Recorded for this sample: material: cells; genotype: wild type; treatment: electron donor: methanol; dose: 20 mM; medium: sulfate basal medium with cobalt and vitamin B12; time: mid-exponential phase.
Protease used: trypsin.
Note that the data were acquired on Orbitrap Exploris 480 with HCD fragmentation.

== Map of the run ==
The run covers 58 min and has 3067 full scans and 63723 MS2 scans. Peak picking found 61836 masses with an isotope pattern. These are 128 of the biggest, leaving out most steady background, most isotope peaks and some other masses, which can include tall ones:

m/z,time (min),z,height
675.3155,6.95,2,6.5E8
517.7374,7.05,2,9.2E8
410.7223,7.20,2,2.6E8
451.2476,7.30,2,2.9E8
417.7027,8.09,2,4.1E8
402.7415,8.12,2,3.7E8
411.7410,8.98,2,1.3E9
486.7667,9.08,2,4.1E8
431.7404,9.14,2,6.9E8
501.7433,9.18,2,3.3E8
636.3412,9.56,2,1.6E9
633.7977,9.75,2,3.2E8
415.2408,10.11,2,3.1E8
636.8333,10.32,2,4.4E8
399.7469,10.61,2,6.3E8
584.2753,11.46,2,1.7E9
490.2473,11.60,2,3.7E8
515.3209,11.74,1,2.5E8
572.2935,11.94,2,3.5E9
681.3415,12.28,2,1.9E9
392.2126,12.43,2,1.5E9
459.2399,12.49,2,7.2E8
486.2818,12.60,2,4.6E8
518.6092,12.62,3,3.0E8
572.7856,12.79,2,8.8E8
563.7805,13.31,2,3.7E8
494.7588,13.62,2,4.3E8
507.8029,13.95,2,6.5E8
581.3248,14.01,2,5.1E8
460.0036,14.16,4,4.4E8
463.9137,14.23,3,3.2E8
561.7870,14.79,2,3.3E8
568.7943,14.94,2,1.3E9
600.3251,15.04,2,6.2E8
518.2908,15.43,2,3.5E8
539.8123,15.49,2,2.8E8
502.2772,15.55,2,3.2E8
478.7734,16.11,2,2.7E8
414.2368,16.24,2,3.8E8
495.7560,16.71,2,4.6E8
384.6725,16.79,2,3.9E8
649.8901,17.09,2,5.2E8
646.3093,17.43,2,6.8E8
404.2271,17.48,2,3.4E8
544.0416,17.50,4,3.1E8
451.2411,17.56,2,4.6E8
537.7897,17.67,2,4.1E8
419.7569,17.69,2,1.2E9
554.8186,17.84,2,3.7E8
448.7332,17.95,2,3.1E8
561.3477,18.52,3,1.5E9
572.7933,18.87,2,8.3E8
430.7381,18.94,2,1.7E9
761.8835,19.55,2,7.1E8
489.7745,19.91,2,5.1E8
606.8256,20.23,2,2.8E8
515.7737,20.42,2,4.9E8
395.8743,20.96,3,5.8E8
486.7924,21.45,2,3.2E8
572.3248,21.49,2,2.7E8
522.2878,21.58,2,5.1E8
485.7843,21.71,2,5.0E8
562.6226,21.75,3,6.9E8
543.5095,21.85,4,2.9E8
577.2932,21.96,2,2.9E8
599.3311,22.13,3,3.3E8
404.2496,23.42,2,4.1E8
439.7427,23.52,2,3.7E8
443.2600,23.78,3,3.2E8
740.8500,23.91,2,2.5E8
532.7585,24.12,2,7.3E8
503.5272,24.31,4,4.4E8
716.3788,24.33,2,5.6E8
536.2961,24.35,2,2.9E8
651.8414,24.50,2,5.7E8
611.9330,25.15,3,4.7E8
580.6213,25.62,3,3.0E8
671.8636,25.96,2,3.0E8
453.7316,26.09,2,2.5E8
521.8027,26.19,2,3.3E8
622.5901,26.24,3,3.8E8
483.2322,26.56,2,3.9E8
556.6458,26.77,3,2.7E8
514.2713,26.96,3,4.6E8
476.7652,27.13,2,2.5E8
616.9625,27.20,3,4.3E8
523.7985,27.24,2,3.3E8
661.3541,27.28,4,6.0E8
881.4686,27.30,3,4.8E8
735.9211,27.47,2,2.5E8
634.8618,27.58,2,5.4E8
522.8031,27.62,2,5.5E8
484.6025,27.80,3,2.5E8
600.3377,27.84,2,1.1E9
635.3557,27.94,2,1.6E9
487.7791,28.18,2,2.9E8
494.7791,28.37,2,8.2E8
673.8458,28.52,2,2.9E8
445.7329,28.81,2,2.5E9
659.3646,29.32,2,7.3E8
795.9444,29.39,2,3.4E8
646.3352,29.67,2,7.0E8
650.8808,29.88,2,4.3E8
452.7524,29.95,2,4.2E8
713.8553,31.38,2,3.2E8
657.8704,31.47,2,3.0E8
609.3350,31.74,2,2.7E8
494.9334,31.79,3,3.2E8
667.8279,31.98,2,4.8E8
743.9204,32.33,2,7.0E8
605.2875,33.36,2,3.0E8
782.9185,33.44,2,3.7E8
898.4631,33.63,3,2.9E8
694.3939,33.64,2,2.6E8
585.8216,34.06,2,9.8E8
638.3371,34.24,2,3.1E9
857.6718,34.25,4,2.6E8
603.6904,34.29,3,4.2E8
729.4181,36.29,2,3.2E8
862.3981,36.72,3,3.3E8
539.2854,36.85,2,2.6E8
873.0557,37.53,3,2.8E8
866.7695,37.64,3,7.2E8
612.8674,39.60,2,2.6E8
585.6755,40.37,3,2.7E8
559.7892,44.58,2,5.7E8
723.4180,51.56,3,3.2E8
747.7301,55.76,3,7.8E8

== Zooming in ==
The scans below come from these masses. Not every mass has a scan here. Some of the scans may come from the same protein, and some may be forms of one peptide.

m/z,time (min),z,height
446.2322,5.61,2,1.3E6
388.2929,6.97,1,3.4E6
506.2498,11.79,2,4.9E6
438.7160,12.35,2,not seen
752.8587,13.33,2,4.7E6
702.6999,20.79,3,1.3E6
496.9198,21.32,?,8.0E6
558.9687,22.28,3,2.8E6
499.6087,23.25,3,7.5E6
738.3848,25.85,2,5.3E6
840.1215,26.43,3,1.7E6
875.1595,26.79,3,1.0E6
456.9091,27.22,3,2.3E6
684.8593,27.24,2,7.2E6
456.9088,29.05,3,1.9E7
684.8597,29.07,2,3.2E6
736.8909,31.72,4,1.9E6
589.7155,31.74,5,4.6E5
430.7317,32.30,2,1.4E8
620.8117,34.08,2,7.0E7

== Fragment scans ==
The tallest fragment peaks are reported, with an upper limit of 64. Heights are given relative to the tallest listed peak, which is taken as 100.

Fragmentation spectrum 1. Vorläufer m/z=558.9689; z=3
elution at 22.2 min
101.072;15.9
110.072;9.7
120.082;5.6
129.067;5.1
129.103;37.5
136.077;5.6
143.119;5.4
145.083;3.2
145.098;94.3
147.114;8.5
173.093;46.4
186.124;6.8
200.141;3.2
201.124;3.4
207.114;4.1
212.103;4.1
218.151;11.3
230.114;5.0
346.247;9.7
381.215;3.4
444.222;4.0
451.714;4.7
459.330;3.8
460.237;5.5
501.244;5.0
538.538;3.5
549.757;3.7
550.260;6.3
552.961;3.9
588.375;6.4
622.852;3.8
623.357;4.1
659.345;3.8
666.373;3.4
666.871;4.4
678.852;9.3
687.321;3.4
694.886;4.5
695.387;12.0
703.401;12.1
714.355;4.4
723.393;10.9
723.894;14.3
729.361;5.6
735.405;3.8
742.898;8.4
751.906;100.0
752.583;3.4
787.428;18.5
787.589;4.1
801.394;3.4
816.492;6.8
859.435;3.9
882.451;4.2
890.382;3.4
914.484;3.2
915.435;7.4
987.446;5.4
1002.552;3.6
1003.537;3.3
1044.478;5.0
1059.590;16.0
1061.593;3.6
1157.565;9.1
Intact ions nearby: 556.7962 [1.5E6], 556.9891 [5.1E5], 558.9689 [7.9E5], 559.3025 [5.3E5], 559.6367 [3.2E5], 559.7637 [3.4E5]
Hits:
#1 TAGGGSGKGWLDEIKAK	near certain
Source protein: YfdX protein (C3Y92_06060, A0A4P6HNT1, Solidesulfovibrio carbinolicus)
Identified fragments:
int(AG-28)	101.072
int(AG)	129.067
y1-18	129.103
a2	145.098
y1	147.114
b2	173.093
int(GK)	186.124
y2-18	200.141
y2-17	201.124
b3-18	212.103
y2	218.151
b3	230.114
y3	346.247
y4	459.330
precursor-18(3+)	552.961
y5	588.375
y11(2+)	622.852
y11(2+) M+1	623.357
y12(2+)	666.373
y12(2+) M+1	666.871
y13(2+)	694.886
y6	703.401
y14(2+)	723.393
y14(2+) M+1	723.894
y15-18(2+)	742.898
y15(2+)	751.906
y16(2+)	787.428
y7	816.492
y8	1002.552
y9	1059.590

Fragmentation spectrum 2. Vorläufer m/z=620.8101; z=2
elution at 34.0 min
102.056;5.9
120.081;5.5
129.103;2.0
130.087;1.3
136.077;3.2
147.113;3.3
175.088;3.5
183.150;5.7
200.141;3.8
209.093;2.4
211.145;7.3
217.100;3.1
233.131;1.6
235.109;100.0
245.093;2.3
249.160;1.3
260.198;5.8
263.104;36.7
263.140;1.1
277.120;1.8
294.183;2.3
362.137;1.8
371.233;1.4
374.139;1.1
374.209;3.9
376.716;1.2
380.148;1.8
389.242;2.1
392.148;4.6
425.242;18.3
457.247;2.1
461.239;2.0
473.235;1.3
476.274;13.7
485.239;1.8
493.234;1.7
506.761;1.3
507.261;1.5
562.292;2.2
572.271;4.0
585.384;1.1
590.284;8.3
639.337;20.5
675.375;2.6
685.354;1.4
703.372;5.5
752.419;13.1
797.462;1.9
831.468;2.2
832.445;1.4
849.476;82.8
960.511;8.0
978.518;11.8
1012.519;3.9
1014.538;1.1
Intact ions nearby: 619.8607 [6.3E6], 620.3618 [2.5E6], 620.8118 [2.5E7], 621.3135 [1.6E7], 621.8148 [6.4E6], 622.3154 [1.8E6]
Hits:
#1 DFEPLYSELK	near certain
Source protein: YfdX protein (C3Y92_06060, A0A4P6HNT1, Solidesulfovibrio carbinolicus)
Identified fragments:
immonium E	102.056
immonium F	120.081
y1-18	129.103
y1-17	130.087
immonium Y	136.077
y1	147.113
int(PL-28)	183.150
int(PL)	211.145
a2	235.109
b2-18	245.093
y2	260.198
b2	263.104
int(FE)	277.120
int(YSE-18)	362.137
y3-18	371.233
b3-18	374.139
int(PLY)	374.209
y6(2+)	376.716
int(YSE)	380.148
y3	389.242
b3	392.148
y7(2+)	425.242
int(PLYS)	461.239
y4	476.274
int(LYSE)	493.234
int(PLYSE)	590.284
y5	639.337
int(PLYSEL)	703.372
y6	752.419
y7-18	831.468
y7-17	832.445
y7	849.476
y8-18	960.511
y8	978.518

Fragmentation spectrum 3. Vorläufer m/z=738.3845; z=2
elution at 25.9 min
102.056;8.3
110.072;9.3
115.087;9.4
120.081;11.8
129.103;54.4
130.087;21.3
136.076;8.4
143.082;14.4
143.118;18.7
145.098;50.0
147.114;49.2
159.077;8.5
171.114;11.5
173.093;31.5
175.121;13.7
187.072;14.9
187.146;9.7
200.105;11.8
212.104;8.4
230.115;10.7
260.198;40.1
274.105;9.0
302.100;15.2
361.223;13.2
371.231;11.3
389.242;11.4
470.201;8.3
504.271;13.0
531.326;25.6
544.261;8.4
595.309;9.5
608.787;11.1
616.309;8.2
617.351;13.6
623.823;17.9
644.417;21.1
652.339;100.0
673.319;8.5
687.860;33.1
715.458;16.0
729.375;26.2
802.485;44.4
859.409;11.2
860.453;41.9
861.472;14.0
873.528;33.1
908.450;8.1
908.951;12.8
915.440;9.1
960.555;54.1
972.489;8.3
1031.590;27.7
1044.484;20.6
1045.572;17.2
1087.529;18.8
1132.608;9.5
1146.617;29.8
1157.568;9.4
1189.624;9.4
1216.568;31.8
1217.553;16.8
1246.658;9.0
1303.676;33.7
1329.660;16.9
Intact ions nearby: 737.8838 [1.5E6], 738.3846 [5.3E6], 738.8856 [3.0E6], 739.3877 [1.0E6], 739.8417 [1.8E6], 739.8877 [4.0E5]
Relative to scan 1, the neutral mass is about 199.13 Da lighter. Recurring here: scan 1's b2, b3 and y1. Shifted by that mass: that scan's y4 to 260.198 (y2 here), y5 to 389.242 (y3 here), y6 to 504.271 (y4 here), y7 to 617.351 (y5 here), y9 to 860.453 (y7 here).
Hits:
#1 TAGGGSGKGWLDEIK	near certain
Source protein: YfdX protein (C3Y92_06060, A0A4P6HNT1, Solidesulfovibrio carbinolicus)
Identified fragments:
immonium E	102.056
y1-18	129.103
y1-17	130.087
a2	145.098
y1	147.114
b2	173.093
b3-18	212.104
b3	230.115
y2	260.198
y3-18	371.231
y3	389.242
b7-18	470.201
y4	504.271
b12(2+)	544.261
y11(2+)	595.309
b13(2+)	608.787
b8	616.309
y5	617.351
y12(2+)	623.823
y13(2+)	652.339
b9	673.319
y14(2+)	687.860
precursor-18(2+)	729.375
b10	859.409
y7	860.453
b11	972.489
y9	1045.572
b12	1087.529
y10	1132.608
y11	1189.624
b13	1216.568
y12	1246.658
y13	1303.676
b14	1329.660

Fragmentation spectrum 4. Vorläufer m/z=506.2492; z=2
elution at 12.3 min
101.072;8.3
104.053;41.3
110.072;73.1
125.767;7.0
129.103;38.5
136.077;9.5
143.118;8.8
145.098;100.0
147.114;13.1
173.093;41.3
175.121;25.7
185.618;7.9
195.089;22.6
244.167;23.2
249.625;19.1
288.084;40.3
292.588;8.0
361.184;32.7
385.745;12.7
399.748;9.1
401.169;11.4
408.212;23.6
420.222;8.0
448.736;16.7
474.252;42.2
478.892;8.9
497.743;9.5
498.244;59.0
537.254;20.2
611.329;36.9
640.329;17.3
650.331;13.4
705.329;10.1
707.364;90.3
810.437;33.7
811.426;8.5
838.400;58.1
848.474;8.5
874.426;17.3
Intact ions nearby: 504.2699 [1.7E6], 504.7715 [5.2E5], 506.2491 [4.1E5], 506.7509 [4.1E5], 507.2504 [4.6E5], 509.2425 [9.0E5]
Hits:
#1 DGDIIHGER	near certain
Source protein: Peptidoglycan-binding protein LysM (C3Y92_13745, A0A4P6HM01, Solidesulfovibrio carbinolicus)
Identified fragments:
immonium H	110.072
y1	175.121
y4(2+)	249.625
b3	288.084
y3	361.184
b4	401.169
y7(2+)	420.222
y8(2+)	448.736
y4	498.244
y5	611.329

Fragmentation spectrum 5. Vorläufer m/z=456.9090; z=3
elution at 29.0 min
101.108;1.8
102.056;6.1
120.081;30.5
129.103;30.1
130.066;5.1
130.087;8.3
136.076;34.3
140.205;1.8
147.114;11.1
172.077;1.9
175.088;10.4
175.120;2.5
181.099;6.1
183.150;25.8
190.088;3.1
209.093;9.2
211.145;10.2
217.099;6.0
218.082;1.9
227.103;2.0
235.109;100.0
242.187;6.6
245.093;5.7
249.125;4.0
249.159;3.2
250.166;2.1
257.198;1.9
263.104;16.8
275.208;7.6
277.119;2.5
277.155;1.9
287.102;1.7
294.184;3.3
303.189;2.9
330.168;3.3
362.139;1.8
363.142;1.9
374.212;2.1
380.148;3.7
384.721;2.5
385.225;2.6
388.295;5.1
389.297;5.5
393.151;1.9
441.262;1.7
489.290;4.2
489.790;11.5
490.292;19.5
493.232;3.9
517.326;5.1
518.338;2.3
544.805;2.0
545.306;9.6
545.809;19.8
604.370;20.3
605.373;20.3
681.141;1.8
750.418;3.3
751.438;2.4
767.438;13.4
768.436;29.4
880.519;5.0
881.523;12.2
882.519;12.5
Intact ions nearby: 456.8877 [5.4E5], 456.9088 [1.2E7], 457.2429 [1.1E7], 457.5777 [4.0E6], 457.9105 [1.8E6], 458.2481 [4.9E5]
Compared with scan 2, this peptide measures about 128.10 Da heavier. Shared peaks include scan 2's b2 and y1. Shifted by that mass, divided by the ion's charge: that scan's y2 to 388.295 (y3 here), y4 to 604.370 (y5 here), y5 to 767.438 (y6 here), y6 to 880.519 (y7 here), y7(2+) to 489.290 (y8(2+) here).
Hits:
#1 DFEPLYSELKK	near certain
Source protein: YfdX protein (C3Y92_06060, A0A4P6HNT1, Solidesulfovibrio carbinolicus)
Identified fragments:
immonium K	101.108
immonium E	102.056
immonium F	120.081
y1-18	129.103
y1-17	130.087
immonium Y	136.076
y1	147.114
int(PL-28)	183.150
int(EP-18)	209.093
int(PL)	211.145
int(EP)	227.103
a2	235.109
int(LK)	242.187
b2-18	245.093
int(FE-28)	249.125
int(LY-28)	249.159
y4-18(2+)	250.166
y2-18	257.198
b2	263.104
y2	275.208
int(FE)	277.119
int(LY)	277.155
int(SEL)	330.168
int(YSE-18)	362.139
int(PLY)	374.212
int(YSE)	380.148
y3	388.295
y8(2+)	489.290
int(LYSE)	493.232
y9-18(2+)	544.805
y5	604.370
y6	767.438
y7	880.519

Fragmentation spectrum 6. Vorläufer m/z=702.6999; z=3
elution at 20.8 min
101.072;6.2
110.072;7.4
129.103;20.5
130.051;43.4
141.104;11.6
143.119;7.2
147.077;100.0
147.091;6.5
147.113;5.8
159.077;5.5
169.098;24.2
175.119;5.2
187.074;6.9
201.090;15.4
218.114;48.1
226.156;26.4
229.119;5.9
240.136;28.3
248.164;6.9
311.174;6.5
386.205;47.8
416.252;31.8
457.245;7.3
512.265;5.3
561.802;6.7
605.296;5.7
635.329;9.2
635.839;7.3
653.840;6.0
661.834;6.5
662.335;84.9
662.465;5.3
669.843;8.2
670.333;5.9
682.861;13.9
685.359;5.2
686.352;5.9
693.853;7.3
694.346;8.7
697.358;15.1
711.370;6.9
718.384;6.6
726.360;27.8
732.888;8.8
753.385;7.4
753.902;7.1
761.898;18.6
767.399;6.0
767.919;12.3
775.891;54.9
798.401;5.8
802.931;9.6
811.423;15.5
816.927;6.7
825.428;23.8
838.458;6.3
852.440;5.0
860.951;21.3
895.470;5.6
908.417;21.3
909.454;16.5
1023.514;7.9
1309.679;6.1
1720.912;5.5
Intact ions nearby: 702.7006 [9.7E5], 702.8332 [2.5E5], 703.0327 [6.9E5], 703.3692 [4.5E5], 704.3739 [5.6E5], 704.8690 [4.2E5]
Hits:
#1 DAPKPEQKGEEIEVVAPAAQ	near certain
Source protein: Peptidoglycan-binding protein LysM (C3Y92_13745, A0A4P6HM01, Solidesulfovibrio carbinolicus)
Identified fragments:
immonium Q	101.072
y1-17	130.051
int(AP-28)	141.104
y1	147.077
a2	159.077
int(AP)	169.098
b2	187.074
y2-17	201.090
y2	218.114
int(PK)	226.156
int(EV)	229.119
int(APA)	240.136
int(APAA)	311.174
y4	386.205
y5	457.245
b11(2+)	605.296
b12(2+)	661.834
y13-17(2+)	662.335
b13(2+)	726.360
y8-17	767.399
b14(2+)	775.891
b15-17(2+)	816.927
b15(2+)	825.428
b16-17(2+)	852.440
b16(2+)	860.951
b16	1720.912

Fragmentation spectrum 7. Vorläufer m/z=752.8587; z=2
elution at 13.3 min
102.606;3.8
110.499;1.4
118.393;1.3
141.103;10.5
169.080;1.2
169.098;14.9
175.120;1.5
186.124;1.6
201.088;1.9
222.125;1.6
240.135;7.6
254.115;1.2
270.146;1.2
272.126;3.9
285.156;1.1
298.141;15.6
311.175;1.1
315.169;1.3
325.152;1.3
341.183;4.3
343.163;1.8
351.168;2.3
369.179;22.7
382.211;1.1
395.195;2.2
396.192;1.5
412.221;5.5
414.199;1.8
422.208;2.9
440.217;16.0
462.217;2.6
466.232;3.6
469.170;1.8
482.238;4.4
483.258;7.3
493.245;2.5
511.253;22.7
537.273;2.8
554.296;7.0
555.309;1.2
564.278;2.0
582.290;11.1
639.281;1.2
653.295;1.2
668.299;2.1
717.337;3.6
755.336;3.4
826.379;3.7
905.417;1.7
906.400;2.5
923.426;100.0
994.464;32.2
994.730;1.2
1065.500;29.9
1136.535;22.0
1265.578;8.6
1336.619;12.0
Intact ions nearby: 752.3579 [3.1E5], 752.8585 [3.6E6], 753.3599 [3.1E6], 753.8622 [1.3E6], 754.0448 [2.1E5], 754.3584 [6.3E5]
Hits:
#1 APAEAAAPASGEGSYR	near certain
Source protein: Peptidoglycan-binding protein LysM (C3Y92_13745, A0A4P6HM01, Solidesulfovibrio carbinolicus)
Identified fragments:
a2	141.103
b2	169.098
y1	175.120
int(AE)	201.088
b3-18	222.125
b3	240.135
int(AEA-18)	254.115
int(AEA)	272.126
int(PAE)	298.141
int(AAAP)	311.175
a4	341.183
int(AEAA)	343.163
b4-18	351.168
b4	369.179
a5	412.221
b5-18	422.208
b5	440.217
y9(2+)	462.217
y4	482.238
a6	483.258
b6-18	493.245
b6	511.253
a7	554.296
b7-18	564.278
b7	582.290
y6	668.299
y15(2+)	717.337
y7	755.336
y8	826.379
y9-18	905.417
y9-17	906.400
y9	923.426
y10	994.464
y11	1065.500
y12	1136.535
y13	1265.578
y14	1336.619

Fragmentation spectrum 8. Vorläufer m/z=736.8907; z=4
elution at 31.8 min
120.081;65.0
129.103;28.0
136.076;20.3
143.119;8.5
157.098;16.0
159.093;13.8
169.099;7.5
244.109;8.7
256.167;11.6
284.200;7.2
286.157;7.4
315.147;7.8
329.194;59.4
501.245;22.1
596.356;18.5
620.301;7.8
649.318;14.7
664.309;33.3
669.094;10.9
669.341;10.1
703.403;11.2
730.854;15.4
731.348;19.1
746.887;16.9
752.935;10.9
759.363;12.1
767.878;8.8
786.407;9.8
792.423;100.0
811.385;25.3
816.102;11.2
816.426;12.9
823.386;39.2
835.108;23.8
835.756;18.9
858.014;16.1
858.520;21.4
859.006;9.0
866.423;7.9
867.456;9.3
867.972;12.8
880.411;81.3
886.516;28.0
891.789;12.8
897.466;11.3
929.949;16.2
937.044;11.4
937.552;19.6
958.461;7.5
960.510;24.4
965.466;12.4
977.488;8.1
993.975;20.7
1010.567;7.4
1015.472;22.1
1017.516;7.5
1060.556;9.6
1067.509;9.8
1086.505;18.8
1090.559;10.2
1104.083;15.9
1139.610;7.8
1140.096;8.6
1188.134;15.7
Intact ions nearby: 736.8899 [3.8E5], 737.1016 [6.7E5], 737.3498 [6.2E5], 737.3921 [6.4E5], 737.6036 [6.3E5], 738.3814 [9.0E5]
Hits:
#1 GVVWGAPASSLADLKPIDRDGDIIHGER	very likely
Source protein: Peptidoglycan-binding protein LysM (C3Y92_13745, A0A4P6HM01, Solidesulfovibrio carbinolicus)
Identified fragments:
a2	129.103
b2	157.098
immonium W	159.093
b3	256.167
y2-18	286.157
int(WGA)	315.147
y13(2+)	746.887
y22(3+)	792.423
y23(3+)	816.102
y24(3+)	835.108
y17(2+)	960.510
y19(2+)	1060.556
y20(2+)	1104.083
y21(2+)	1139.610
y22(2+)	1188.134
Probably mixed in: LIEHSGRPEDYYGQNVAGFFYGDPGR (4+, m/z 736.85): y3 329.194, y5 501.245, y6 664.309, y7 811.385, y9 1015.472, y10 1086.505

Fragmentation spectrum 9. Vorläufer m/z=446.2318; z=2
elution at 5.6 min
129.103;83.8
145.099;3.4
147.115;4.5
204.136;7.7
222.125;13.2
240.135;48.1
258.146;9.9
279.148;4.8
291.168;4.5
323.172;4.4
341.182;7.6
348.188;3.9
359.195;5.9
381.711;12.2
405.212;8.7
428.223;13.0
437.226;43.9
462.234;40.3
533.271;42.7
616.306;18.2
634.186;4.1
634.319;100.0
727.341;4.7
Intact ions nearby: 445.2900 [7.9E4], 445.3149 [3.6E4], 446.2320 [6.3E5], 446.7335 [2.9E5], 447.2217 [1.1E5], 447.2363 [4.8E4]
Hits:
#1 EKTAGGGSGK	near certain
Source protein: YfdX protein (C3Y92_06060, A0A4P6HNT1, Solidesulfovibrio carbinolicus)
Identified fragments:
y1-18	129.103
y1	147.115
y2	204.136
b2-18	240.135
b2	258.146
y3	291.168
b3-18	341.182
y4	348.188
b3	359.195
y9(2+)	381.711
y5	405.212
precursor-18(2+)	437.226
y6	462.234
y7	533.271
y8-18	616.306
y8	634.319
b9-18	727.341

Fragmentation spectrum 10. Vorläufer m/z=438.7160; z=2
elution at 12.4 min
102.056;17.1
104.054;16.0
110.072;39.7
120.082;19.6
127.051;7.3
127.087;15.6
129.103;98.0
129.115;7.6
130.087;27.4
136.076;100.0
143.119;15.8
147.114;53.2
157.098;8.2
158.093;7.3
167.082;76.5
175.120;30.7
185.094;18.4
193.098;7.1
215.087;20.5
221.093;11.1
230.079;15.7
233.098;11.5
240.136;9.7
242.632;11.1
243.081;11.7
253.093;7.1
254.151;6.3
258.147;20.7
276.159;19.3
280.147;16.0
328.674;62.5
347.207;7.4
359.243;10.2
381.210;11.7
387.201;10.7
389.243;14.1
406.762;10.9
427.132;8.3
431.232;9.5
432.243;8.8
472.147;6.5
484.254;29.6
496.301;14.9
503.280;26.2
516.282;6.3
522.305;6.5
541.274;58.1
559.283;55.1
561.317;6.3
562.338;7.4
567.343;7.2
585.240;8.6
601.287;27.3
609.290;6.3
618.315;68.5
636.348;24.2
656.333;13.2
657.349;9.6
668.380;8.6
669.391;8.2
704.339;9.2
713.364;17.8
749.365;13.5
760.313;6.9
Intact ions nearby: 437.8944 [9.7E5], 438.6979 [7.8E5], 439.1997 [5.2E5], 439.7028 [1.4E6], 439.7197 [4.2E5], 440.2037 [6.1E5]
Hits:
#1 YGPPDATR	likely
Source protein: Peptidoglycan-binding protein LysM (C3Y92_13745, A0A4P6HM01, Solidesulfovibrio carbinolicus), if the peptide is right
Identified fragments:
immonium R	129.115
immonium Y	136.076
y1-17	158.093
y1	175.120
a2	193.098
b2	221.093
y5(2+)	280.147
y6(2+)	328.674
y3	347.207
y5-18	541.274
y5	559.283
y6	656.333
y7	713.364

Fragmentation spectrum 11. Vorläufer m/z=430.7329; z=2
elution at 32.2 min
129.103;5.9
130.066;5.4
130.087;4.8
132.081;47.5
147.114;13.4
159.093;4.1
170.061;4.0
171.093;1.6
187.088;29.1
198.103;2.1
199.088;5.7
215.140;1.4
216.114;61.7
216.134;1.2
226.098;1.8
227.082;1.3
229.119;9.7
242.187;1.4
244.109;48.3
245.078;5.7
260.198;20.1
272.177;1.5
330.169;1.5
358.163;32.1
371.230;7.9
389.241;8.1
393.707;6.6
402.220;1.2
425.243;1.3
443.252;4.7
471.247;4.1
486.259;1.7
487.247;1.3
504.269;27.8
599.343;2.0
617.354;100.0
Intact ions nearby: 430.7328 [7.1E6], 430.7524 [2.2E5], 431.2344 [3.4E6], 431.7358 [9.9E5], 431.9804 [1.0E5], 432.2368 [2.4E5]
Against scan 3, this peptide measures about 615.30 Da lighter. Shared peaks include that scan's y1, y2, y3, y4 and y5. Moved by the same mass: that scan's b10 to 244.109 (b2 here).
Hits:
#1 GWLDEIK	near certain
Source protein: YfdX protein (C3Y92_06060, A0A4P6HNT1, Solidesulfovibrio carbinolicus)
Identified fragments:
y1-18	129.103
y1-17	130.087
y1	147.114
immonium W	159.093
a2	216.114
b2-18	226.098
int(LD)	229.119
y2-18	242.187
b2	244.109
int(DE)	245.078
y2	260.198
int(LDE)	358.163
y3-18	371.230
y3	389.241
y6-17(2+)	393.707
y6(2+)	402.220
int(LDEI)	471.247
y4-18	486.259
y4-17	487.247
y4	504.269
y5-18	599.343
y5	617.354

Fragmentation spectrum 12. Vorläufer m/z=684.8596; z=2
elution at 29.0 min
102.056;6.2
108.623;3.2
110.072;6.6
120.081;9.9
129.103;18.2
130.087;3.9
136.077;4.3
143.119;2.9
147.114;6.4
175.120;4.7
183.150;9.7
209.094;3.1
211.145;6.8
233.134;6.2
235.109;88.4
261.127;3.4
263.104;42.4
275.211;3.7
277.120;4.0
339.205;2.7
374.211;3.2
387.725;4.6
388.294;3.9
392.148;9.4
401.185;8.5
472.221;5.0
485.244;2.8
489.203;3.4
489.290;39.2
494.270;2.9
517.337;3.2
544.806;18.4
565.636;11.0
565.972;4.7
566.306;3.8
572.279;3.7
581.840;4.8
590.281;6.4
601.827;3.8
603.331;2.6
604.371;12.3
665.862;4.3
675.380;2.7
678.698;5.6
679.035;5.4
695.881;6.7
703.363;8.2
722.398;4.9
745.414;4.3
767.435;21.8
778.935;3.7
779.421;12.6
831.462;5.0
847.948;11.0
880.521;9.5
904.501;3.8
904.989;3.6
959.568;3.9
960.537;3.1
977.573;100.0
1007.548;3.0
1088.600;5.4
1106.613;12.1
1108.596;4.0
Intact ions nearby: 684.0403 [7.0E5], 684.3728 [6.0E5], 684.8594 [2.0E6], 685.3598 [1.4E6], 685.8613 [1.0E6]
Same neutral mass as scan 5, at another charge and at about the same time. The peaks in common include that scan's b2, y1, y2, y3, y5, y6, y7 and y8(2+).
Hits:
#1 DFEPLYSELKK	near certain
Source protein: YfdX protein (C3Y92_06060, A0A4P6HNT1, Solidesulfovibrio carbinolicus)
Identified fragments:
immonium E	102.056
immonium F	120.081
y1-18	129.103
y1-17	130.087
immonium Y	136.077
y1	147.114
int(PL-28)	183.150
int(PL)	211.145
a2	235.109
b2	263.104
y2	275.211
int(FE)	277.120
int(PLY)	374.211
y3	388.294
b3	392.148
b4	489.203
y8(2+)	489.290
y4	517.337
y9-18(2+)	544.806
y5	604.371
y6	767.435
y7	880.521
y8-18	959.568
y8	977.573
y9-18	1088.600
y9	1106.613

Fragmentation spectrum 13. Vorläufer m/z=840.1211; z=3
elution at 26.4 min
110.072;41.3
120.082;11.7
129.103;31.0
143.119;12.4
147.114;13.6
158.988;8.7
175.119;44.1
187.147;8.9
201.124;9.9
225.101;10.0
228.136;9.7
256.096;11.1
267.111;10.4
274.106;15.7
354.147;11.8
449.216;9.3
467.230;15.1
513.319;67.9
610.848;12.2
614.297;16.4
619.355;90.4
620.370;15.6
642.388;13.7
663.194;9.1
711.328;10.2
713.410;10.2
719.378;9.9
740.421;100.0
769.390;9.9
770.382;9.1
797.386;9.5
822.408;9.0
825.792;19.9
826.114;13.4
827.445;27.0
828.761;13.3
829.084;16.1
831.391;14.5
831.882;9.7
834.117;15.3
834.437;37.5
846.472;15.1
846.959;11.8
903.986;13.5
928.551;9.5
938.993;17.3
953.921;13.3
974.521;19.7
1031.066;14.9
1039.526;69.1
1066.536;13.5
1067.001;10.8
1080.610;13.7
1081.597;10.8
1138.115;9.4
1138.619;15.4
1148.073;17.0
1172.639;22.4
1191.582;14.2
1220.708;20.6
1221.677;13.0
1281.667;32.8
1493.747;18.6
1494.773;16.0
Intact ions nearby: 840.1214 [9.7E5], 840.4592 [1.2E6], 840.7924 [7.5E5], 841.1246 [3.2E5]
Hits:
#1 SRDVIAANPDIEPDNIRPGTVLR	near certain
Source protein: Peptidoglycan-binding protein LysM (C3Y92_13745, A0A4P6HM01, Solidesulfovibrio carbinolicus)
Identified fragments:
y1	175.119
int(TV)	201.124
int(NI)	228.136
y9(2+)	513.319
y11-17(2+)	610.848
y11(2+)	619.355
y6	642.388
b7	713.410
y13(2+)	740.421
b8	827.445
precursor-18(3+)	834.117
precursor-17(3+)	834.437
y15(2+)	846.472
b17(2+)	938.993
y18(2+)	974.521
y19(2+)	1031.066
b10	1039.526
b20(2+)	1066.536
y20(2+)	1080.610
y21(2+)	1138.115
y21(2+) M+1	1138.619
b22(2+)	1172.639
y11-17	1220.708
b12	1281.667
b14	1493.747

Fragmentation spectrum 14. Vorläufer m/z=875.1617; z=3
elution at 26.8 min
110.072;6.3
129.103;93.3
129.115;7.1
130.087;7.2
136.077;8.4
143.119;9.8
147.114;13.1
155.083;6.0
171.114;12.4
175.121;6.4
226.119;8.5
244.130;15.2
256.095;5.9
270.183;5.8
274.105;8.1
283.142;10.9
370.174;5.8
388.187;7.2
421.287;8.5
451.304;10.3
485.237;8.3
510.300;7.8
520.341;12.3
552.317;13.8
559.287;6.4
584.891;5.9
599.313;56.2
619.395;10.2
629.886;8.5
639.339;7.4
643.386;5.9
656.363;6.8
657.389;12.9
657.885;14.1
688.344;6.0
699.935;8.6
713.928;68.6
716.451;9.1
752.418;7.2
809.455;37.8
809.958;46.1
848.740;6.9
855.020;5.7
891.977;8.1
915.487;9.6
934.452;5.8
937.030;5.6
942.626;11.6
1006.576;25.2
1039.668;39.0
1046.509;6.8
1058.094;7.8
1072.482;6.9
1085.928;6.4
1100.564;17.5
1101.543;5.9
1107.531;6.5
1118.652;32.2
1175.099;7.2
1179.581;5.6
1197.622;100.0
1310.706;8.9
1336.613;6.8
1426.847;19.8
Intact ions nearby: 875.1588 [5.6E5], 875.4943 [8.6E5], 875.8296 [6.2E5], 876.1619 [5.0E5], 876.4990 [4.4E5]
Hits:
#1 SGDKPPKKPAPPLLPGQYIEYTVK	near certain
Source protein: Peptidoglycan-binding protein LysM (C3Y92_13745, A0A4P6HM01, Solidesulfovibrio carbinolicus)
Identified fragments:
y1-18	129.103
y1-17	130.087
immonium Y	136.077
y1	147.114
int(PG)	155.083
int(DK)	244.130
int(PGQ)	283.142
b4-18	370.174
b4	388.187
int(KPPK)	451.304
b5	485.237
y4	510.300
b11(2+)	552.317
int(PGQYI)	559.287
y10(2+)	599.313
int(PPKKPA)	619.395
y5	639.339
b13(2+)	657.389
b13(2+) M+1	657.885
b14(2+)	713.928
y6	752.418
y14(2+)	809.455
y14(2+) M+1	809.958
y7	915.487
b10	1006.576
y9	1100.564
y20(2+)	1118.652
y10	1197.622
y11	1310.706
b14	1426.847

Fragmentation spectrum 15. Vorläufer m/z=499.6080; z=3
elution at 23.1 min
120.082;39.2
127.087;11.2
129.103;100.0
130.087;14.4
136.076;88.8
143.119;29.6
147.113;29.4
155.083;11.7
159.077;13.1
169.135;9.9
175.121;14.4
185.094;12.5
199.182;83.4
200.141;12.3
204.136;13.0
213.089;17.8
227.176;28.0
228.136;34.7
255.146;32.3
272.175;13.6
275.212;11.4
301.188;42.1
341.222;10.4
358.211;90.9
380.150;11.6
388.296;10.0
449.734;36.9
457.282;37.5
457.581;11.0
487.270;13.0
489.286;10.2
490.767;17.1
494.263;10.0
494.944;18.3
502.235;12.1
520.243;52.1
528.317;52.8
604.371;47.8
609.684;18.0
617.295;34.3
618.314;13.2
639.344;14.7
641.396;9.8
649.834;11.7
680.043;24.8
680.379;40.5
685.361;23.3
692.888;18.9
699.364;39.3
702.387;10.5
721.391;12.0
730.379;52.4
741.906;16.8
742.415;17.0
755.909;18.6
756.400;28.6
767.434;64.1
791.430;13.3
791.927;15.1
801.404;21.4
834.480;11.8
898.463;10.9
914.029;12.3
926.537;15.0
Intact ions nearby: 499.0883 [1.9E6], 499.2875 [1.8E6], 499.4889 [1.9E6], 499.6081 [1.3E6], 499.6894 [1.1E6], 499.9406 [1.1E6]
Relative to scan 5, this peptide measures about 128.10 Da heavier. The peaks in common include scan 5's y1, y2, y3, y5, y6 and y8(2+).
Hits:
#1 KDFEPLYSELKK	near certain
Source protein: YfdX protein (C3Y92_06060, A0A4P6HNT1, Solidesulfovibrio carbinolicus)
Identified fragments:
immonium F	120.082
y1-18	129.103
y1-17	130.087
immonium Y	136.076
y1	147.113
y2	275.212
int(YSE)	380.150
y3	388.296
y8(2+)	489.286
b4-18	502.235
b4	520.243
y5	604.371
b5	617.295
a6	702.387
b6	730.379
y6	767.434
Probably mixed in: GGIIIPDSAKEKPMKGEVIAVGPGK (5+, m/z 499.09): y2 204.136, b3 228.136, y3 301.188, b4 341.222, y4 358.211, y5 457.282, y6 528.317, y10 926.537

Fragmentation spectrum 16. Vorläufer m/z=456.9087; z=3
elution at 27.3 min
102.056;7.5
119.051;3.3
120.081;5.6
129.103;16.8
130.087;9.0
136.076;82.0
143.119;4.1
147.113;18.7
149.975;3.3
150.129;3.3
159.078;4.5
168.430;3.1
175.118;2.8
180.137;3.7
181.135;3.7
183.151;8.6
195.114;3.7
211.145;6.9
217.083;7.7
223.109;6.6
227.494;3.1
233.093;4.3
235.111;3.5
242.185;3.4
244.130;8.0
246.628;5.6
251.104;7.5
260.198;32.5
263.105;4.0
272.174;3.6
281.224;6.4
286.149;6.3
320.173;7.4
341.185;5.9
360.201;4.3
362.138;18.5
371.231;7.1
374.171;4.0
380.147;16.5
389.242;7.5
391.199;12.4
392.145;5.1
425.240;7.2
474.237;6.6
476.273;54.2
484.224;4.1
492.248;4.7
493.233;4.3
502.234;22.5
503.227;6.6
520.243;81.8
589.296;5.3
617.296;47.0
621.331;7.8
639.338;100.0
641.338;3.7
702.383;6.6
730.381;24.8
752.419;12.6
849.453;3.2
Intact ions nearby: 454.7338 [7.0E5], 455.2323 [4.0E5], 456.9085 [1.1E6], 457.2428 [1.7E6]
Against scan 15, this peptide measures about 128.10 Da lighter. The peaks in common include scan 15's b4, b5, b6 and y1. Moved by the same mass, divided by the ion's charge: that scan's y3 to 260.198 (y2 here), y5 to 476.273 (y4 here), y6 to 639.338 (y5 here), y8(2+) to 425.240 (y7(2+) here).
Hits:
#1 KDFEPLYSELK	near certain
Source protein: YfdX protein (C3Y92_06060, A0A4P6HNT1, Solidesulfovibrio carbinolicus)
Identified fragments:
immonium E	102.056
immonium F	120.081
y1-18	129.103
y1-17	130.087
immonium Y	136.076
y1	147.113
int(PL-28)	183.151
int(PL)	211.145
int(SE)	217.083
int(YS-28)	223.109
int(YS-18)	233.093
int(DF-28)	235.111
y2-18	242.185
b2	244.130
int(YS)	251.104
y2	260.198
int(DF)	263.105
y5(2+)	320.173
int(YSE-18)	362.138
y3-18	371.231
b3-17	374.171
int(YSE)	380.147
y3	389.242
b3	391.199
int(DFE)	392.145
y7(2+)	425.240
y4	476.273
a4	492.248
int(LYSE)	493.233
b4-18	502.234
b4	520.243
a5	589.296
b5	617.296
y5-18	621.331
y5	639.338
a6	702.383
b6	730.381
y6	752.419

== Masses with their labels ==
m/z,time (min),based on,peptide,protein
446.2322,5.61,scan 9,EKTAGGGSGK,YfdX protein (A0A4P6HNT1)
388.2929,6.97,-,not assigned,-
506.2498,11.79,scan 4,DGDIIHGER,Peptidoglycan-binding protein LysM (A0A4P6HM01)
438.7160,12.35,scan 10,YGPPDATR (uncertain),"Peptidoglycan-binding protein LysM (A0A4P6HM01), if the peptide is right"
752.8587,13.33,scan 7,APAEAAAPASGEGSYR,Peptidoglycan-binding protein LysM (A0A4P6HM01)
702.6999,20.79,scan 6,DAPKPEQKGEEIEVVAPAAQ,Peptidoglycan-binding protein LysM (A0A4P6HM01)
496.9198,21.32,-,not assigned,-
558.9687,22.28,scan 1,TAGGGSGKGWLDEIKAK,YfdX protein (A0A4P6HNT1)
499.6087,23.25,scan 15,KDFEPLYSELKK,YfdX protein (A0A4P6HNT1)
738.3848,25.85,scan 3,TAGGGSGKGWLDEIK,YfdX protein (A0A4P6HNT1)
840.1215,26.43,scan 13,SRDVIAANPDIEPDNIRPGTVLR,Peptidoglycan-binding protein LysM (A0A4P6HM01)
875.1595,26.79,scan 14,SGDKPPKKPAPPLLPGQYIEYTVK,Peptidoglycan-binding protein LysM (A0A4P6HM01)
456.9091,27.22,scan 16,KDFEPLYSELK,YfdX protein (A0A4P6HNT1)
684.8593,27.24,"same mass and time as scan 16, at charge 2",KDFEPLYSELK,YfdX protein (A0A4P6HNT1)
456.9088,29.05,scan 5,DFEPLYSELKK,YfdX protein (A0A4P6HNT1)
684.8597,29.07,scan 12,DFEPLYSELKK,YfdX protein (A0A4P6HNT1)
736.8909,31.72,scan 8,GVVWGAPASSLADLKPIDRDGDIIHGER,Peptidoglycan-binding protein LysM (A0A4P6HM01)
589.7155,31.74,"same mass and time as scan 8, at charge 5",GVVWGAPASSLADLKPIDRDGDIIHGER,Peptidoglycan-binding protein LysM (A0A4P6HM01)
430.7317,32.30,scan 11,GWLDEIK,YfdX protein (A0A4P6HNT1)
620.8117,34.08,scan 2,DFEPLYSELK,YfdX protein (A0A4P6HNT1)

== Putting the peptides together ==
- Scans 1, 2, 3, 5, 9, 11, 12, 15 and 16: 8 peptides of YfdX protein (C3Y92_06060, A0A4P6HNT1, Solidesulfovibrio carbinolicus). These scans cover residues 258-269 and 272-290 of its 295 residues.
- Scans 4, 6, 7, 8, 13 and 14: 6 peptides of Peptidoglycan-binding protein LysM (C3Y92_13745, A0A4P6HM01, Solidesulfovibrio carbinolicus). These scans cover residues 38-65, 180-195, 240-263, 279-301 and 307-326 of its 326 residues. Scan 10 may belong here too.